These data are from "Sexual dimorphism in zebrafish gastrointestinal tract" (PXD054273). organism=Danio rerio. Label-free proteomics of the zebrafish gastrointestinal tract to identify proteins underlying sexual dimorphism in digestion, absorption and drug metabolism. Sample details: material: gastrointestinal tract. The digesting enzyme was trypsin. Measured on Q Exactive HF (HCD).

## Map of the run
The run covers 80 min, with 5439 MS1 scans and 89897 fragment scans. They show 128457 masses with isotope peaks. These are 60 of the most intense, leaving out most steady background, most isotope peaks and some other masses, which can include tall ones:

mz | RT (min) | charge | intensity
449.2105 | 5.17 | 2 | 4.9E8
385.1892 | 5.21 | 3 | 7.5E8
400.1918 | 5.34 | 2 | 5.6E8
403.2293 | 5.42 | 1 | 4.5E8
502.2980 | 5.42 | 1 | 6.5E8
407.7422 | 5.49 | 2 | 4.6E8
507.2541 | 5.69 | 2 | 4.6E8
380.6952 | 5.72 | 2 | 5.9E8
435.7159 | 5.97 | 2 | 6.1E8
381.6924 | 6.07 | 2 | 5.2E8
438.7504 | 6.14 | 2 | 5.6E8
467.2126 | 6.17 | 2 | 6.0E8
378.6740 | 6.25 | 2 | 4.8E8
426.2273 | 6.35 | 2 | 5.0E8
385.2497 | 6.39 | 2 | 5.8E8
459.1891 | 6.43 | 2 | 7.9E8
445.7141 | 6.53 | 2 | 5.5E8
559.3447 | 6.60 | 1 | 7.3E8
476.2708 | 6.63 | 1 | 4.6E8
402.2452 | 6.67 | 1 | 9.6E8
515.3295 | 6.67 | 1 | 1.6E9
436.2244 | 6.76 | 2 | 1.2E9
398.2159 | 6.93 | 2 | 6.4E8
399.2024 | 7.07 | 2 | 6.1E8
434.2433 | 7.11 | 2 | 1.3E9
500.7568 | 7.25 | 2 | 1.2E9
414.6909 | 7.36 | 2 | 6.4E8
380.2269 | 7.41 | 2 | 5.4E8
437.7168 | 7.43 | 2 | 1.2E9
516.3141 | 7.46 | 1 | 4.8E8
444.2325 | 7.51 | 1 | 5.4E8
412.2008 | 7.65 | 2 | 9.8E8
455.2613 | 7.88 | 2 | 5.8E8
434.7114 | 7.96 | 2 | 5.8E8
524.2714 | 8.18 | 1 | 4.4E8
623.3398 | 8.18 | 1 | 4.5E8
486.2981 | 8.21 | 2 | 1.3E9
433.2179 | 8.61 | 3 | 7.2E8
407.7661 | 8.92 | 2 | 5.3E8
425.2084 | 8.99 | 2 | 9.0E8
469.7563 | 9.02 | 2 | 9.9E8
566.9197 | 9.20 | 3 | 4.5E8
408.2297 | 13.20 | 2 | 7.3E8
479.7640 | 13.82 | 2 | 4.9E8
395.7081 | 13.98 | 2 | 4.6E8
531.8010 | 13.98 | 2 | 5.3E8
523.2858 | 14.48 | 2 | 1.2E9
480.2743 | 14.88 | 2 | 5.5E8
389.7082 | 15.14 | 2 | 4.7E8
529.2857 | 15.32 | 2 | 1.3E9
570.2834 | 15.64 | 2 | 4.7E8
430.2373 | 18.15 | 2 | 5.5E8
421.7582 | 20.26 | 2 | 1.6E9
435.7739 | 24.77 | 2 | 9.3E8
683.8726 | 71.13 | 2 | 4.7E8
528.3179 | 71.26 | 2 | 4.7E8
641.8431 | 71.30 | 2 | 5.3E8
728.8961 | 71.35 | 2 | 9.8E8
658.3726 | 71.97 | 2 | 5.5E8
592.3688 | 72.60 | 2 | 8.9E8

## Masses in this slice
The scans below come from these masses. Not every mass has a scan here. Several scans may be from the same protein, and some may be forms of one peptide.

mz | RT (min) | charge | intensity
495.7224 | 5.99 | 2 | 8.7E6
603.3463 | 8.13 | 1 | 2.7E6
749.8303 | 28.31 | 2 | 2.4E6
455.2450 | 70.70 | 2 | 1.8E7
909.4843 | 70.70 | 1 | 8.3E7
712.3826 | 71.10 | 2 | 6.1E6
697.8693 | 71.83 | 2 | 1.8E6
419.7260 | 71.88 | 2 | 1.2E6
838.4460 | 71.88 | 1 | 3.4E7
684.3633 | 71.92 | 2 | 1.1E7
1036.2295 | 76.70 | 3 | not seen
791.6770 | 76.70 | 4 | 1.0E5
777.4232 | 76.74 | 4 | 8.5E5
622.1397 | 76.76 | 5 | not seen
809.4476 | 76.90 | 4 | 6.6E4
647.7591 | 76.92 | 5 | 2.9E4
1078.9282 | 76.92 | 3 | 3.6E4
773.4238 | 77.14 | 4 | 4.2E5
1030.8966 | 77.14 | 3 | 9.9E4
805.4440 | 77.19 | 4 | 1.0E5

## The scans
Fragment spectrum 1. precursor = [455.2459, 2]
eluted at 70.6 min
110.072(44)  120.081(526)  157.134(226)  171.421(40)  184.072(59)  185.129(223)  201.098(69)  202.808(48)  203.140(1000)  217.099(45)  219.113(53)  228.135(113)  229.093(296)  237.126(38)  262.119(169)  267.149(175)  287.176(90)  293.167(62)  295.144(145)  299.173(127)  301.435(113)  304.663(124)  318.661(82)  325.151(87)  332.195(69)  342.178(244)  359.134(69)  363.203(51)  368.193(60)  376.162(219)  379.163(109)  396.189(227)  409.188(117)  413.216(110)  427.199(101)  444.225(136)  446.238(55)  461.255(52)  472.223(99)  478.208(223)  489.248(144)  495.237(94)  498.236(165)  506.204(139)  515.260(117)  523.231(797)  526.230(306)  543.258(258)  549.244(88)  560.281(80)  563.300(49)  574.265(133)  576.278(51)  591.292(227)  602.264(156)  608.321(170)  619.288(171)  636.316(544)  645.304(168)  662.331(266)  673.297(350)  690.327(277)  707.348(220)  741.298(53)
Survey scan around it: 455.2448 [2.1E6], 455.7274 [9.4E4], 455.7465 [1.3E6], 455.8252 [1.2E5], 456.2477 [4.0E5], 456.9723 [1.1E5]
Proposed peptide: FFNNLALA
Match confidence: 98%
Protein: Hemoglobin subunit alpha (hbaa1, Q90487) (or a close relative)
Annotated peaks:
mz,ion
203.14,y2
523.23,b4
636.32,b5
120.08,F immonium
690.33,b6-17
342.18,NNL internal
185.13,y2-18
707.35,b6
376.16,FNN internal
267.15,a2
619.29,b5-17
608.32,a5
295.14,b2
489.25,FNNL internal
506.20,b4-17
299.17,NLA internal
409.19,b3
413.22,NNLA internal
495.24,a4
446.24,p-18^2+

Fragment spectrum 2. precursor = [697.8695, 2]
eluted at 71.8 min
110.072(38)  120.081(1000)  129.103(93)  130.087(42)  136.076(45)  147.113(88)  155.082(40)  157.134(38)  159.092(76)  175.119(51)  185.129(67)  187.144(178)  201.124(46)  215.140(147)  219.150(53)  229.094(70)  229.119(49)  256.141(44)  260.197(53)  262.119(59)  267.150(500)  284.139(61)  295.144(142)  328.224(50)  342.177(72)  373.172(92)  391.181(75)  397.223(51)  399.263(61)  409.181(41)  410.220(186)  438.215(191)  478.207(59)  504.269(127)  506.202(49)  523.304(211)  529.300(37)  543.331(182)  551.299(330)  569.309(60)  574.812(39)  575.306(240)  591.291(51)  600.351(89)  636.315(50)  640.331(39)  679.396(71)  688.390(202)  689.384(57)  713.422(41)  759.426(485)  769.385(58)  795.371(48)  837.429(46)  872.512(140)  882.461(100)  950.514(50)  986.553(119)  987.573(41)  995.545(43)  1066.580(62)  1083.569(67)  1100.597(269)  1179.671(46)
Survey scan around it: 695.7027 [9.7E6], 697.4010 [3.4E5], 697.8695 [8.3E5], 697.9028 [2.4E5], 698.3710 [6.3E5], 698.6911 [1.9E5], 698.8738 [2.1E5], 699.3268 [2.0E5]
Against scan 1, the neutral mass is about 485.25 Da heavier. Recurring here: scan 1's b2 and b5. Moved by the same mass: that scan's y2 to 688.39 (y6 here).
Proposed peptide: FFNNLALALS[+27.9949]EK
Match confidence: 90%
Protein: Hemoglobin subunit alpha (hbaa1, Q90487) (or a close relative)
Annotated peaks:
mz,ion
120.08,F immonium
267.15,a2
759.43,y7
1100.60,y10
575.31,y5
688.39,y6
295.14,b2
872.51,y8
504.27,y4
986.55,y9
129.10,y1-18
373.17,y3-18
147.11,y1
391.18,y3
342.18,NNL internal
229.09,NN internal
1083.57,y10-17
185.13,LA internal
262.12,FN internal
636.32,b5
506.20,b4-17
229.12,LS[+27.9949] internal
201.12,LS[+27.9949]-28 internal
130.09,y1-17
157.13,LA-28 internal

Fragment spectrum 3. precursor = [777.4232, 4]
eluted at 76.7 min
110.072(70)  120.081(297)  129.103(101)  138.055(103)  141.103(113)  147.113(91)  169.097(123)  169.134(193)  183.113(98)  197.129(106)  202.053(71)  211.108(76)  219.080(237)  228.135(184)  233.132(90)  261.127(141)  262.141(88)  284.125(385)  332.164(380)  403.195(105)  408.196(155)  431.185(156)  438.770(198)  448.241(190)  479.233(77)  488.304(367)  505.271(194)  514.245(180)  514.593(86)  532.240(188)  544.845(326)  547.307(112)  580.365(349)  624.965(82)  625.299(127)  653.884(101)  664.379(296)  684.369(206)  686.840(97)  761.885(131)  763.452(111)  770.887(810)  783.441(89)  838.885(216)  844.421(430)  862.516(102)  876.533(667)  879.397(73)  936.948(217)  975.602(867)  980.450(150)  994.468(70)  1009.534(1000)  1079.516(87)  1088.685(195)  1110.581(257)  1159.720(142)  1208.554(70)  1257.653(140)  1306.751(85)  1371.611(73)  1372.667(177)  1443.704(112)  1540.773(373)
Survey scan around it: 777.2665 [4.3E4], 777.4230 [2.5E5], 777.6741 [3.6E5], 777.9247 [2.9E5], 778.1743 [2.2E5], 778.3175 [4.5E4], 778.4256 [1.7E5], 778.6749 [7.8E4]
Proposed peptide: ILSHNVIVVIAM[+15.9949]LFPADFTPEVHVSVDK
Match confidence: 99%
Protein: Hemoglobin subunit alpha (hbaa1, Q90487) (or a close relative)
Annotated peaks:
mz,ion
1009.53,y9
975.60,b9
770.89,y14^2+
876.53,b8
844.42,y15^2+
284.13,PAD internal
332.16,IAM[+15.9949] internal
1540.77,y14
488.30,b9^2+
580.37,b11^2+
544.85,b10^2+
120.08,F immonium
664.38,b6
1110.58,y10
219.08,AM[+15.9949] internal
684.37,y6
438.77,b8^2+
1088.69,b10
505.27,y9^2+
448.24,y4
532.24,PADFT internal
1372.67,y12
408.20,M[+15.9949]LF internal
1159.72,b11
261.13,M[+15.9949]L internal
1257.65,y11
761.89,y14-18^2+
169.10,PA internal
141.10,PA-28 internal
1443.70,y13
547.31,y5
653.88,b12^2+
129.10,y1-18
686.84,y12^2+
147.11,y1
233.13,M[+15.9949]L-28 internal
783.44,y7
262.14,y2
1306.75,b12
479.23,AM[+15.9949]LF internal
110.07,H immonium

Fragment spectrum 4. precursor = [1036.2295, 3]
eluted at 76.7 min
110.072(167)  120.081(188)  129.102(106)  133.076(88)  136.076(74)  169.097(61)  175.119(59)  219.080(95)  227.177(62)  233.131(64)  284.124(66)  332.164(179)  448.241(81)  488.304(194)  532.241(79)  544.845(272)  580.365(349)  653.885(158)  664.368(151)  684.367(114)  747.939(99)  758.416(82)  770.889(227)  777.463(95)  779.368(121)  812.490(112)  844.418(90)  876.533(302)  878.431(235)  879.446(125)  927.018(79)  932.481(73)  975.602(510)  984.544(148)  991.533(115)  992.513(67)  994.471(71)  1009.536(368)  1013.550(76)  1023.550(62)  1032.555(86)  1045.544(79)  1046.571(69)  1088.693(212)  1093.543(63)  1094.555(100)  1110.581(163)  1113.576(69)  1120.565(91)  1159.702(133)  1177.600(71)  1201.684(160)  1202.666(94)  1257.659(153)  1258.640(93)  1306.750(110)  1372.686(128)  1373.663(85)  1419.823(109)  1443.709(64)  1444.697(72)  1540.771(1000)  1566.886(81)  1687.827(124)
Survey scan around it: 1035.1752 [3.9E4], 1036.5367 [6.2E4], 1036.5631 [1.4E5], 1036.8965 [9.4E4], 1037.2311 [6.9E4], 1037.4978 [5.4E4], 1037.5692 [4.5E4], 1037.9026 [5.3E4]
The same neutral mass as scan 3, in a different charge state and at about the same time. Recurring here: that scan's y9, y10, y11, y12, y13, y14, y14^2+ and y15^2+.
Proposed peptide: ILSHNVIVVIAM[+15.9949]LFPADFTPEVHVSVDK
Match confidence: 99%
Protein: Hemoglobin subunit alpha (hbaa1, Q90487) (or a close relative)
Annotated peaks:
mz,ion
1540.77,y14
975.60,b9
1009.54,y9
580.37,b11^2+
876.53,b8
544.85,b10^2+
770.89,y14^2+
1088.69,b10
488.30,b9^2+
120.08,F immonium
332.16,IAM[+15.9949] internal
110.07,H immonium
1110.58,y10
653.89,b12^2+
1257.66,y11
664.37,b6
1159.70,b11
1372.69,y12
1687.83,y15
991.53,y9-18
684.37,y6
1306.75,b12
1419.82,b13
129.10,y1-18
777.46,b7
219.08,AM[+15.9949] internal
844.42,y15^2+
448.24,y4
1566.89,b14
532.24,PADFT internal
992.51,y9-17
284.12,PAD internal
1443.71,y13
1093.54,y10-17
227.18,b2
169.10,PA internal

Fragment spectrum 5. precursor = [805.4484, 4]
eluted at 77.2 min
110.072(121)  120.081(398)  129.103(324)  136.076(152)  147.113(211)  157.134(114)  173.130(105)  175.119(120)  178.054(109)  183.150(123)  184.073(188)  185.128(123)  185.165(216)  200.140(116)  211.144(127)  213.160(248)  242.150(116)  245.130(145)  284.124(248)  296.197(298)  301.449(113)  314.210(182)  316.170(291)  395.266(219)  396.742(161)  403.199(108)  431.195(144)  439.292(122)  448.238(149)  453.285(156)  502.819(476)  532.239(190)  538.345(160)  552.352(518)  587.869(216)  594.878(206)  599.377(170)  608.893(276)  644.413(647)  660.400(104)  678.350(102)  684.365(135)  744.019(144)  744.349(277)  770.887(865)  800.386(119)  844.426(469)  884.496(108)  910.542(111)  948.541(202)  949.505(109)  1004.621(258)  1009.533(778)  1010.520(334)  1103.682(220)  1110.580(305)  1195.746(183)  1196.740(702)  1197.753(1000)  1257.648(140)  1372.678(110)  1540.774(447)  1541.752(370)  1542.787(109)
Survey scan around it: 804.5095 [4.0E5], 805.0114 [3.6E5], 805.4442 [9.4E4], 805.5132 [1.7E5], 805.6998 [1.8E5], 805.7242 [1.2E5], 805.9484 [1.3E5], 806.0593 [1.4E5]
Relative to scan 4, the neutral mass is about 112.10 Da heavier. Shared peaks include scan 4's y6, y9, y10, y11, y12, y14, y14^2+ and y15^2+.
Proposed peptide: KILSHNVIVVIAMLFPADFTPEVHVSVDK
Match confidence: 99%
Protein: Hemoglobin subunit alpha (hbaa1, Q90487) (or a close relative)
Annotated peaks:
mz,ion
770.89,y14^2+
1009.53,y9
644.41,b12^2+
552.35,b10^2+
502.82,b9^2+
844.43,y15^2+
1540.77,y14
120.08,F immonium
129.10,y1-18
1110.58,y10
296.20,ILS-18 internal
316.17,IAM internal
608.89,b11^2+
1004.62,b9
213.16,VI internal
284.12,PAD internal
1103.68,b10
185.17,VI-28 internal
147.11,y1
532.24,PADFT internal
314.21,ILS internal
396.74,b7^2+
453.29,b8^2+
448.24,y4
245.13,ML internal
431.20,FPAD internal
1257.65,y11
684.37,y6
185.13,IA internal
110.07,H immonium
157.13,IA-28 internal
1372.68,y12

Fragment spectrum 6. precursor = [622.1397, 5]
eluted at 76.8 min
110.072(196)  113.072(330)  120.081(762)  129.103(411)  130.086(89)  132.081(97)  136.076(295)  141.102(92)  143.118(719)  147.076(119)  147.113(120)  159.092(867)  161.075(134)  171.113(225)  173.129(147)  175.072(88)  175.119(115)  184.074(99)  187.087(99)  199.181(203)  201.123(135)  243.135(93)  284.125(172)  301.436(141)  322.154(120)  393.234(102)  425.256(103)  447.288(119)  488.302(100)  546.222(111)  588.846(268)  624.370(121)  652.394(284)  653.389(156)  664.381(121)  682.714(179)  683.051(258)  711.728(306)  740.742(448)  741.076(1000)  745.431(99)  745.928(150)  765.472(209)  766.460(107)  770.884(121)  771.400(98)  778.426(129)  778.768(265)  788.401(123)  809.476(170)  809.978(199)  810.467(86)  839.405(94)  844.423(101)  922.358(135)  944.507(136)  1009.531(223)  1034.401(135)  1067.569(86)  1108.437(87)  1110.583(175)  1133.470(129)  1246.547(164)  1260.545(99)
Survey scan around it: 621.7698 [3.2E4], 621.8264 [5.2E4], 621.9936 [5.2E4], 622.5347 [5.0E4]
The same neutral mass as scan 3, at another charge and at about the same time. Recurring here: scan 3's b6, b9^2+, y1, y9, y10, y14^2+ and y15^2+.
Proposed peptide: ILSHNVIVVIAM[+15.9949]LFPADFTPEVHVSVDK
Match confidence: 90%
Protein: Hemoglobin subunit alpha (hbaa1, Q90487) (or a close relative)
Annotated peaks:
mz,ion
120.08,F immonium
129.10,y1-18
1009.53,y9
199.18,a2
110.07,H immonium
1110.58,y10
664.38,b6
770.88,y14^2+
147.11,y1
844.42,y15^2+
488.30,b9^2+
130.09,y1-17

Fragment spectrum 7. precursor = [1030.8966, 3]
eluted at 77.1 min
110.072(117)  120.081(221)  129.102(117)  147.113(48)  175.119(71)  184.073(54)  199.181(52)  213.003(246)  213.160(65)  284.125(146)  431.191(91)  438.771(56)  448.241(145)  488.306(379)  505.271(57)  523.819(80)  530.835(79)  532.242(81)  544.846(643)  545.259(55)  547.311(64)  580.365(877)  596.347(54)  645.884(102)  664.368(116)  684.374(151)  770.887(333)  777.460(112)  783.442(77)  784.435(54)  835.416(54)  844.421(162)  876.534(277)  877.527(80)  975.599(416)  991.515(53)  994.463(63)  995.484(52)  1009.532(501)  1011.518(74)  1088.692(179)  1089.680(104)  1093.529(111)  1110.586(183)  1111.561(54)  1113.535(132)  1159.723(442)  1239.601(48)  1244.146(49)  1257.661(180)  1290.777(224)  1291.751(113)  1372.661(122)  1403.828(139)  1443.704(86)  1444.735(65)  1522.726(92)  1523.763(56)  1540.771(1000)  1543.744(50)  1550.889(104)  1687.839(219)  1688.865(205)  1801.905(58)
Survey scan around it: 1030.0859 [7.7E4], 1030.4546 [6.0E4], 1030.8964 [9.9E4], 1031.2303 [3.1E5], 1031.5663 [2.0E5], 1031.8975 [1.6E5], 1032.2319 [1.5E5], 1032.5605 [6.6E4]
Relative to scan 6, this peptide measures about 15.99 Da lighter. Shared peaks include scan 6's b6, b9^2+, y1, y9, y10, y14^2+ and y15^2+.
Proposed peptide: ILSHNVIVVIAMLFPADFTPEVHVSVDK
Match confidence: 99%
Protein: Hemoglobin subunit alpha (hbaa1, Q90487) (or a close relative)
Annotated peaks:
mz,ion
1540.77,y14
580.37,b11^2+
544.85,b10^2+
1009.53,y9
1159.72,b11
975.60,b9
488.31,b9^2+
770.89,y14^2+
876.53,b8
1290.78,b12
120.08,F immonium
1687.84,y15
1110.59,y10
1257.66,y11
1088.69,b10
844.42,y15^2+
684.37,y6
284.13,PAD internal
448.24,y4
1403.83,b13
1372.66,y12
110.07,H immonium
129.10,y1-18
664.37,b6
777.46,b7
645.88,b12^2+
431.19,FPAD internal
1443.70,y13
532.24,PADFT internal
783.44,y7
213.16,VI internal
547.31,y5
505.27,y9^2+
1523.76,y14-17
438.77,b8^2+
835.42,y15-18^2+
991.52,y9-18
199.18,a2
147.11,y1

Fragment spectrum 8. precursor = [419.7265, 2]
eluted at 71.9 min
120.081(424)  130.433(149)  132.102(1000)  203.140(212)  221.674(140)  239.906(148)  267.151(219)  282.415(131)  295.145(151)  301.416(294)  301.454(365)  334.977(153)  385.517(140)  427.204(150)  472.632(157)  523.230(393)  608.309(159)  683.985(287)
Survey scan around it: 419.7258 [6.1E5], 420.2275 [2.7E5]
Relative to scan 1, this peptide measures about 71.04 Da lighter. Shared peaks include scan 1's b2 and b4. Shifted by that mass: scan 1's y2 to 132.10 (y1 here).
Proposed peptide: FFNNLAL
Match confidence: 95%
Protein: Hemoglobin subunit alpha (hbaa1, Q90487) (or a close relative)
Annotated peaks:
mz,ion
132.10,y1
120.08,F immonium
523.23,b4
267.15,a2
203.14,y2
295.15,b2

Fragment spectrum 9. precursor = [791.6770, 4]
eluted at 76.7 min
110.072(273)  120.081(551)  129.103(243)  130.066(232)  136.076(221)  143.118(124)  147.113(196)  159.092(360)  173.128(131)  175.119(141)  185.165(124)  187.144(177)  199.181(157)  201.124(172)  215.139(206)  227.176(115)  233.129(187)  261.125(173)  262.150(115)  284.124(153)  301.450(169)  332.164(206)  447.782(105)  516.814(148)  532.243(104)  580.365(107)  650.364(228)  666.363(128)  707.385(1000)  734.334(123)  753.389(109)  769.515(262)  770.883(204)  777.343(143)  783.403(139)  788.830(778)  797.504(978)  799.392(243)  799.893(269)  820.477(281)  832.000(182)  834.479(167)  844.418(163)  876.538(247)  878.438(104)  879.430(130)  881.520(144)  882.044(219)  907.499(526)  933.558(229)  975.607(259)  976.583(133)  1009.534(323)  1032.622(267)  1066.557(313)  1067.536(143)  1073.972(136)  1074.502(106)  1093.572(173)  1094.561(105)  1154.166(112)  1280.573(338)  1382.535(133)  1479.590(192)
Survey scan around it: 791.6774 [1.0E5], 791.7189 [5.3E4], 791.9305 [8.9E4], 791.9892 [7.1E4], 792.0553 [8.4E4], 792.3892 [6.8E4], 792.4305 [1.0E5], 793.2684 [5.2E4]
Proposed peptide: ILSH[+57.0215]NVIVVIAM[+15.9949]LFPADFTPEVHVSVDK
Match confidence: 35%
Protein: Hemoglobin subunit alpha (hbaa1, Q90487) (or a close relative), if the peptide is right
Annotated peaks:
mz,ion
120.08,F immonium
1009.53,y9
1066.56,y19^2+
110.07,H immonium
1032.62,b9
129.10,y1-18
933.56,b8
332.16,IAM[+15.9949] internal
770.88,y14^2+
147.11,y1
834.48,b7
844.42,y15^2+
199.18,a2
284.12,PAD internal
516.81,b9^2+
666.36,y6-18
227.18,b2
532.24,PADFT internal

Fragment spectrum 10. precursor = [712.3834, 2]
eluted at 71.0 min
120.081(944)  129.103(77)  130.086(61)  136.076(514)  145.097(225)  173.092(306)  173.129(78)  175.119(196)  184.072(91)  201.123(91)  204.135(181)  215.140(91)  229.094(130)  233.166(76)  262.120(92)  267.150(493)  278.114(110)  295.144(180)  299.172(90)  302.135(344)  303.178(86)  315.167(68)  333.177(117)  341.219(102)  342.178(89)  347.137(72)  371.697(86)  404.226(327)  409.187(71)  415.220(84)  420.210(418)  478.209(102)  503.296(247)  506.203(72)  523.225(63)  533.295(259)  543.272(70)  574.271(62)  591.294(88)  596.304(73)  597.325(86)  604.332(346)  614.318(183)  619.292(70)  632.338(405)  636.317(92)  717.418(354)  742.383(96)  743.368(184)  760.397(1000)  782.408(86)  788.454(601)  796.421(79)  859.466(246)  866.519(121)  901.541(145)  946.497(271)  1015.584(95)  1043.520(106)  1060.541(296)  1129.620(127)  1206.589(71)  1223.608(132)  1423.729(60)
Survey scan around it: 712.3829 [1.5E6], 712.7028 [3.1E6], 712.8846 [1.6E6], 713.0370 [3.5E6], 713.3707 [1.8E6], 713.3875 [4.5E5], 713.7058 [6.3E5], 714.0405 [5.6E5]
Relative to scan 2, the neutral mass is about 29.03 Da heavier. Shared peaks include scan 2's b2 and b5. Shifted by that mass: that scan's y3 to 420.21, y4 to 533.30, y5 to 604.33, y6 to 717.42, y7 to 788.45.
Proposed peptide: FFNNLALALSE[+57.0215]K
Match confidence: 70%
Protein: Hemoglobin subunit alpha (hbaa1, Q90487) (or a close relative), if the peptide is right
Annotated peaks:
mz,ion
120.08,F immonium
788.45,y7
267.15,a2
420.21,y3
717.42,y6
604.33,y5
533.30,y4
295.14,b2
901.54,y8
1129.62,y10
333.18,y2
1015.58,y9
636.32,b5
299.17,NLA internal
342.18,NNL internal
129.10,y1-18
506.20,b4-17
409.19,b3
619.29,b5-17
315.17,y2-18
523.23,b4
130.09,y1-17

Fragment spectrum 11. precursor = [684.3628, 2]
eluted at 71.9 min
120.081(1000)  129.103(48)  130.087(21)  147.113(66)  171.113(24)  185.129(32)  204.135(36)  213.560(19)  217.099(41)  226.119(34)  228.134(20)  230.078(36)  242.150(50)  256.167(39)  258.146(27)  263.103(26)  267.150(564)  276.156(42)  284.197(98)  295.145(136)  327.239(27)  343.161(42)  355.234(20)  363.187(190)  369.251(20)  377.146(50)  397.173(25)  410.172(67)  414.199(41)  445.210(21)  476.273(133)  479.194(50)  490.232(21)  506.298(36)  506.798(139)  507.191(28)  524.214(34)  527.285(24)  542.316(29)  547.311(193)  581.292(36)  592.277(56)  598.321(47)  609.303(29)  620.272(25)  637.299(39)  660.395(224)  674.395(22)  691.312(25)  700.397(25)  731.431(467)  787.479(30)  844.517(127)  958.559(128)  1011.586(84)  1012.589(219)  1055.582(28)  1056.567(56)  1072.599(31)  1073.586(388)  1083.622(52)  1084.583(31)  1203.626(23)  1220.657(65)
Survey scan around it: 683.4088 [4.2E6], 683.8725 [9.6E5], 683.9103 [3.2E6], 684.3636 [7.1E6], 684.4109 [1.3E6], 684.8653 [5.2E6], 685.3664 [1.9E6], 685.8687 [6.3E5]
Relative to scan 2, the neutral mass is about 27.01 Da lighter. Recurring here: scan 2's b2 and y1. Shifted by that mass: scan 2's y10 to 1073.59.
Proposed peptide: FFN[+0.9840]NLALALSEK
Match confidence: 99%
Protein: Hemoglobin subunit alpha (hbaa1, Q90487) (or a close relative)
Annotated peaks:
mz,ion
120.08,F immonium
267.15,a2
731.43,y7
1073.59,y10
660.40,y6
547.31,y5
363.19,y3
295.15,b2
476.27,y4
958.56,y9
844.52,y8
410.17,b3
147.11,y1
1220.66,y11
1056.57,y10-17
377.15,FN[+0.9840]N internal
129.10,y1-18
343.16,N[+0.9840]NL internal
276.16,y2
414.20,N[+0.9840]NLA internal
637.30,b5
256.17,ALA internal
230.08,N[+0.9840]N internal
524.21,b4
185.13,LA internal
609.30,a5
507.19,b4-17
1055.58,y10-18
258.15,y2-18
263.10,FN[+0.9840] internal
620.27,b5-17
691.31,b6-17
130.09,y1-17
490.23,FN[+0.9840]NL internal
369.25,LALA internal
228.13,NL internal

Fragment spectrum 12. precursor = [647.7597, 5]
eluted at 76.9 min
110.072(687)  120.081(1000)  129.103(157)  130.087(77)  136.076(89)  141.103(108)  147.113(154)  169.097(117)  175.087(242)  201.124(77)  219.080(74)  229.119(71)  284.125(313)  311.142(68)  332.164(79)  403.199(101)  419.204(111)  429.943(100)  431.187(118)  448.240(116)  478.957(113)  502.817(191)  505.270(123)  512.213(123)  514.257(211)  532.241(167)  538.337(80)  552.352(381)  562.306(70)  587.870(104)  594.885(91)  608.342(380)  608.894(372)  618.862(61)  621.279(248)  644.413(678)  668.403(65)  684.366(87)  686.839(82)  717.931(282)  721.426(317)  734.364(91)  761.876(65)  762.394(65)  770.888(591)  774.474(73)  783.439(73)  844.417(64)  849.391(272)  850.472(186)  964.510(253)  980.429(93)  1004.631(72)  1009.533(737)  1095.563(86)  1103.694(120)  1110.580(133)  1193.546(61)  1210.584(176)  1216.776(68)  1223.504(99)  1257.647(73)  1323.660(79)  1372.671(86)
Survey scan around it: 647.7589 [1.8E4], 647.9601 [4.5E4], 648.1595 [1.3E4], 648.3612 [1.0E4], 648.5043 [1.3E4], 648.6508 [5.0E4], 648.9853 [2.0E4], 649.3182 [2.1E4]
Relative to scan 5, this peptide measures about 16.00 Da heavier. Recurring here: scan 5's y4, y6, y9, y10, y11, y12, y14^2+ and y15^2+.
Proposed peptide: KILSHNVIVVIAM[+15.9949]LFPADFTPEVHVSVDK
Match confidence: 99%
Protein: Hemoglobin subunit alpha (hbaa1, Q90487) (or a close relative)
Annotated peaks:
mz,ion
120.08,F immonium
1009.53,y9
110.07,H immonium
644.41,b12^2+
770.89,y14^2+
552.35,b10^2+
608.89,b11^2+
284.13,PAD internal
717.93,b13^2+
514.26,y14^3+
502.82,b9^2+
532.24,PADFT internal
129.10,y1-18
147.11,y1
1110.58,y10
505.27,y9^2+
1103.69,b10
169.10,PA internal
448.24,y4
478.96,b13^3+
141.10,PA-28 internal
429.94,b12^3+
684.37,y6
1372.67,y12
686.84,y12^2+
332.16,IAM[+15.9949] internal
130.09,y1-17
201.12,LS internal
219.08,AM[+15.9949] internal
774.47,b14^2+
1257.65,y11
783.44,y7
1004.63,b9
229.12,EV internal
1216.78,b11
761.88,y14-18^2+
844.42,y15^2+

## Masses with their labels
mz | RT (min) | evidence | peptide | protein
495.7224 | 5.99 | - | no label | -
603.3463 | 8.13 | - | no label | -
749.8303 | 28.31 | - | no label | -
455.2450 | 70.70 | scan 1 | FFNNLALA | hbaa1 (or a close relative)
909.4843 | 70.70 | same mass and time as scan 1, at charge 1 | FFNNLALA | hbaa1 (or a close relative)
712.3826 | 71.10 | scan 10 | FFNNLALALSE[+57.0215]K (uncertain) | hbaa1 (or a close relative), if the peptide is right
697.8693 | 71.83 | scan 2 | FFNNLALALS[+27.9949]EK | hbaa1 (or a close relative)
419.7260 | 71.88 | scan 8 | FFNNLAL | hbaa1 (or a close relative)
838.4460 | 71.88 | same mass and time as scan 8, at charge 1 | FFNNLAL | hbaa1 (or a close relative)
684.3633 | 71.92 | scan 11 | FFN[+0.9840]NLALALSEK | hbaa1 (or a close relative)
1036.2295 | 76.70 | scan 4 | ILSHNVIVVIAM[+15.9949]LFPADFTPEVHVSVDK | hbaa1 (or a close relative)
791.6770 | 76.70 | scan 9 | ILSH[+57.0215]NVIVVIAM[+15.9949]LFPADFTPEVHVSVDK (only a guess) | hbaa1 (or a close relative), if the peptide is right
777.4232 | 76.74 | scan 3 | ILSHNVIVVIAM[+15.9949]LFPADFTPEVHVSVDK | hbaa1 (or a close relative)
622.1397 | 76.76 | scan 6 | ILSHNVIVVIAM[+15.9949]LFPADFTPEVHVSVDK | hbaa1 (or a close relative)
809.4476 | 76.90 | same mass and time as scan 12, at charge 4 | KILSHNVIVVIAM[+15.9949]LFPADFTPEVHVSVDK | hbaa1 (or a close relative)
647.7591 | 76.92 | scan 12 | KILSHNVIVVIAM[+15.9949]LFPADFTPEVHVSVDK | hbaa1 (or a close relative)
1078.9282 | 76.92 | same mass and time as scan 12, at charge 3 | KILSHNVIVVIAM[+15.9949]LFPADFTPEVHVSVDK | hbaa1 (or a close relative)
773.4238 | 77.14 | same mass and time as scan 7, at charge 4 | ILSHNVIVVIAMLFPADFTPEVHVSVDK | hbaa1 (or a close relative)
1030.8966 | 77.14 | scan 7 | ILSHNVIVVIAMLFPADFTPEVHVSVDK | hbaa1 (or a close relative)
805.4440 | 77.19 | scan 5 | KILSHNVIVVIAMLFPADFTPEVHVSVDK | hbaa1 (or a close relative)

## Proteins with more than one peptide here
- Scans 1, 2, 3, 4, 5, 6, 7, 8, 11 and 12: 5 peptides of Hemoglobin subunit alpha (hbaa1, Q90487). These scans cover residues 101-141 of its 143 residues. Scans 9 and 10 may belong here too.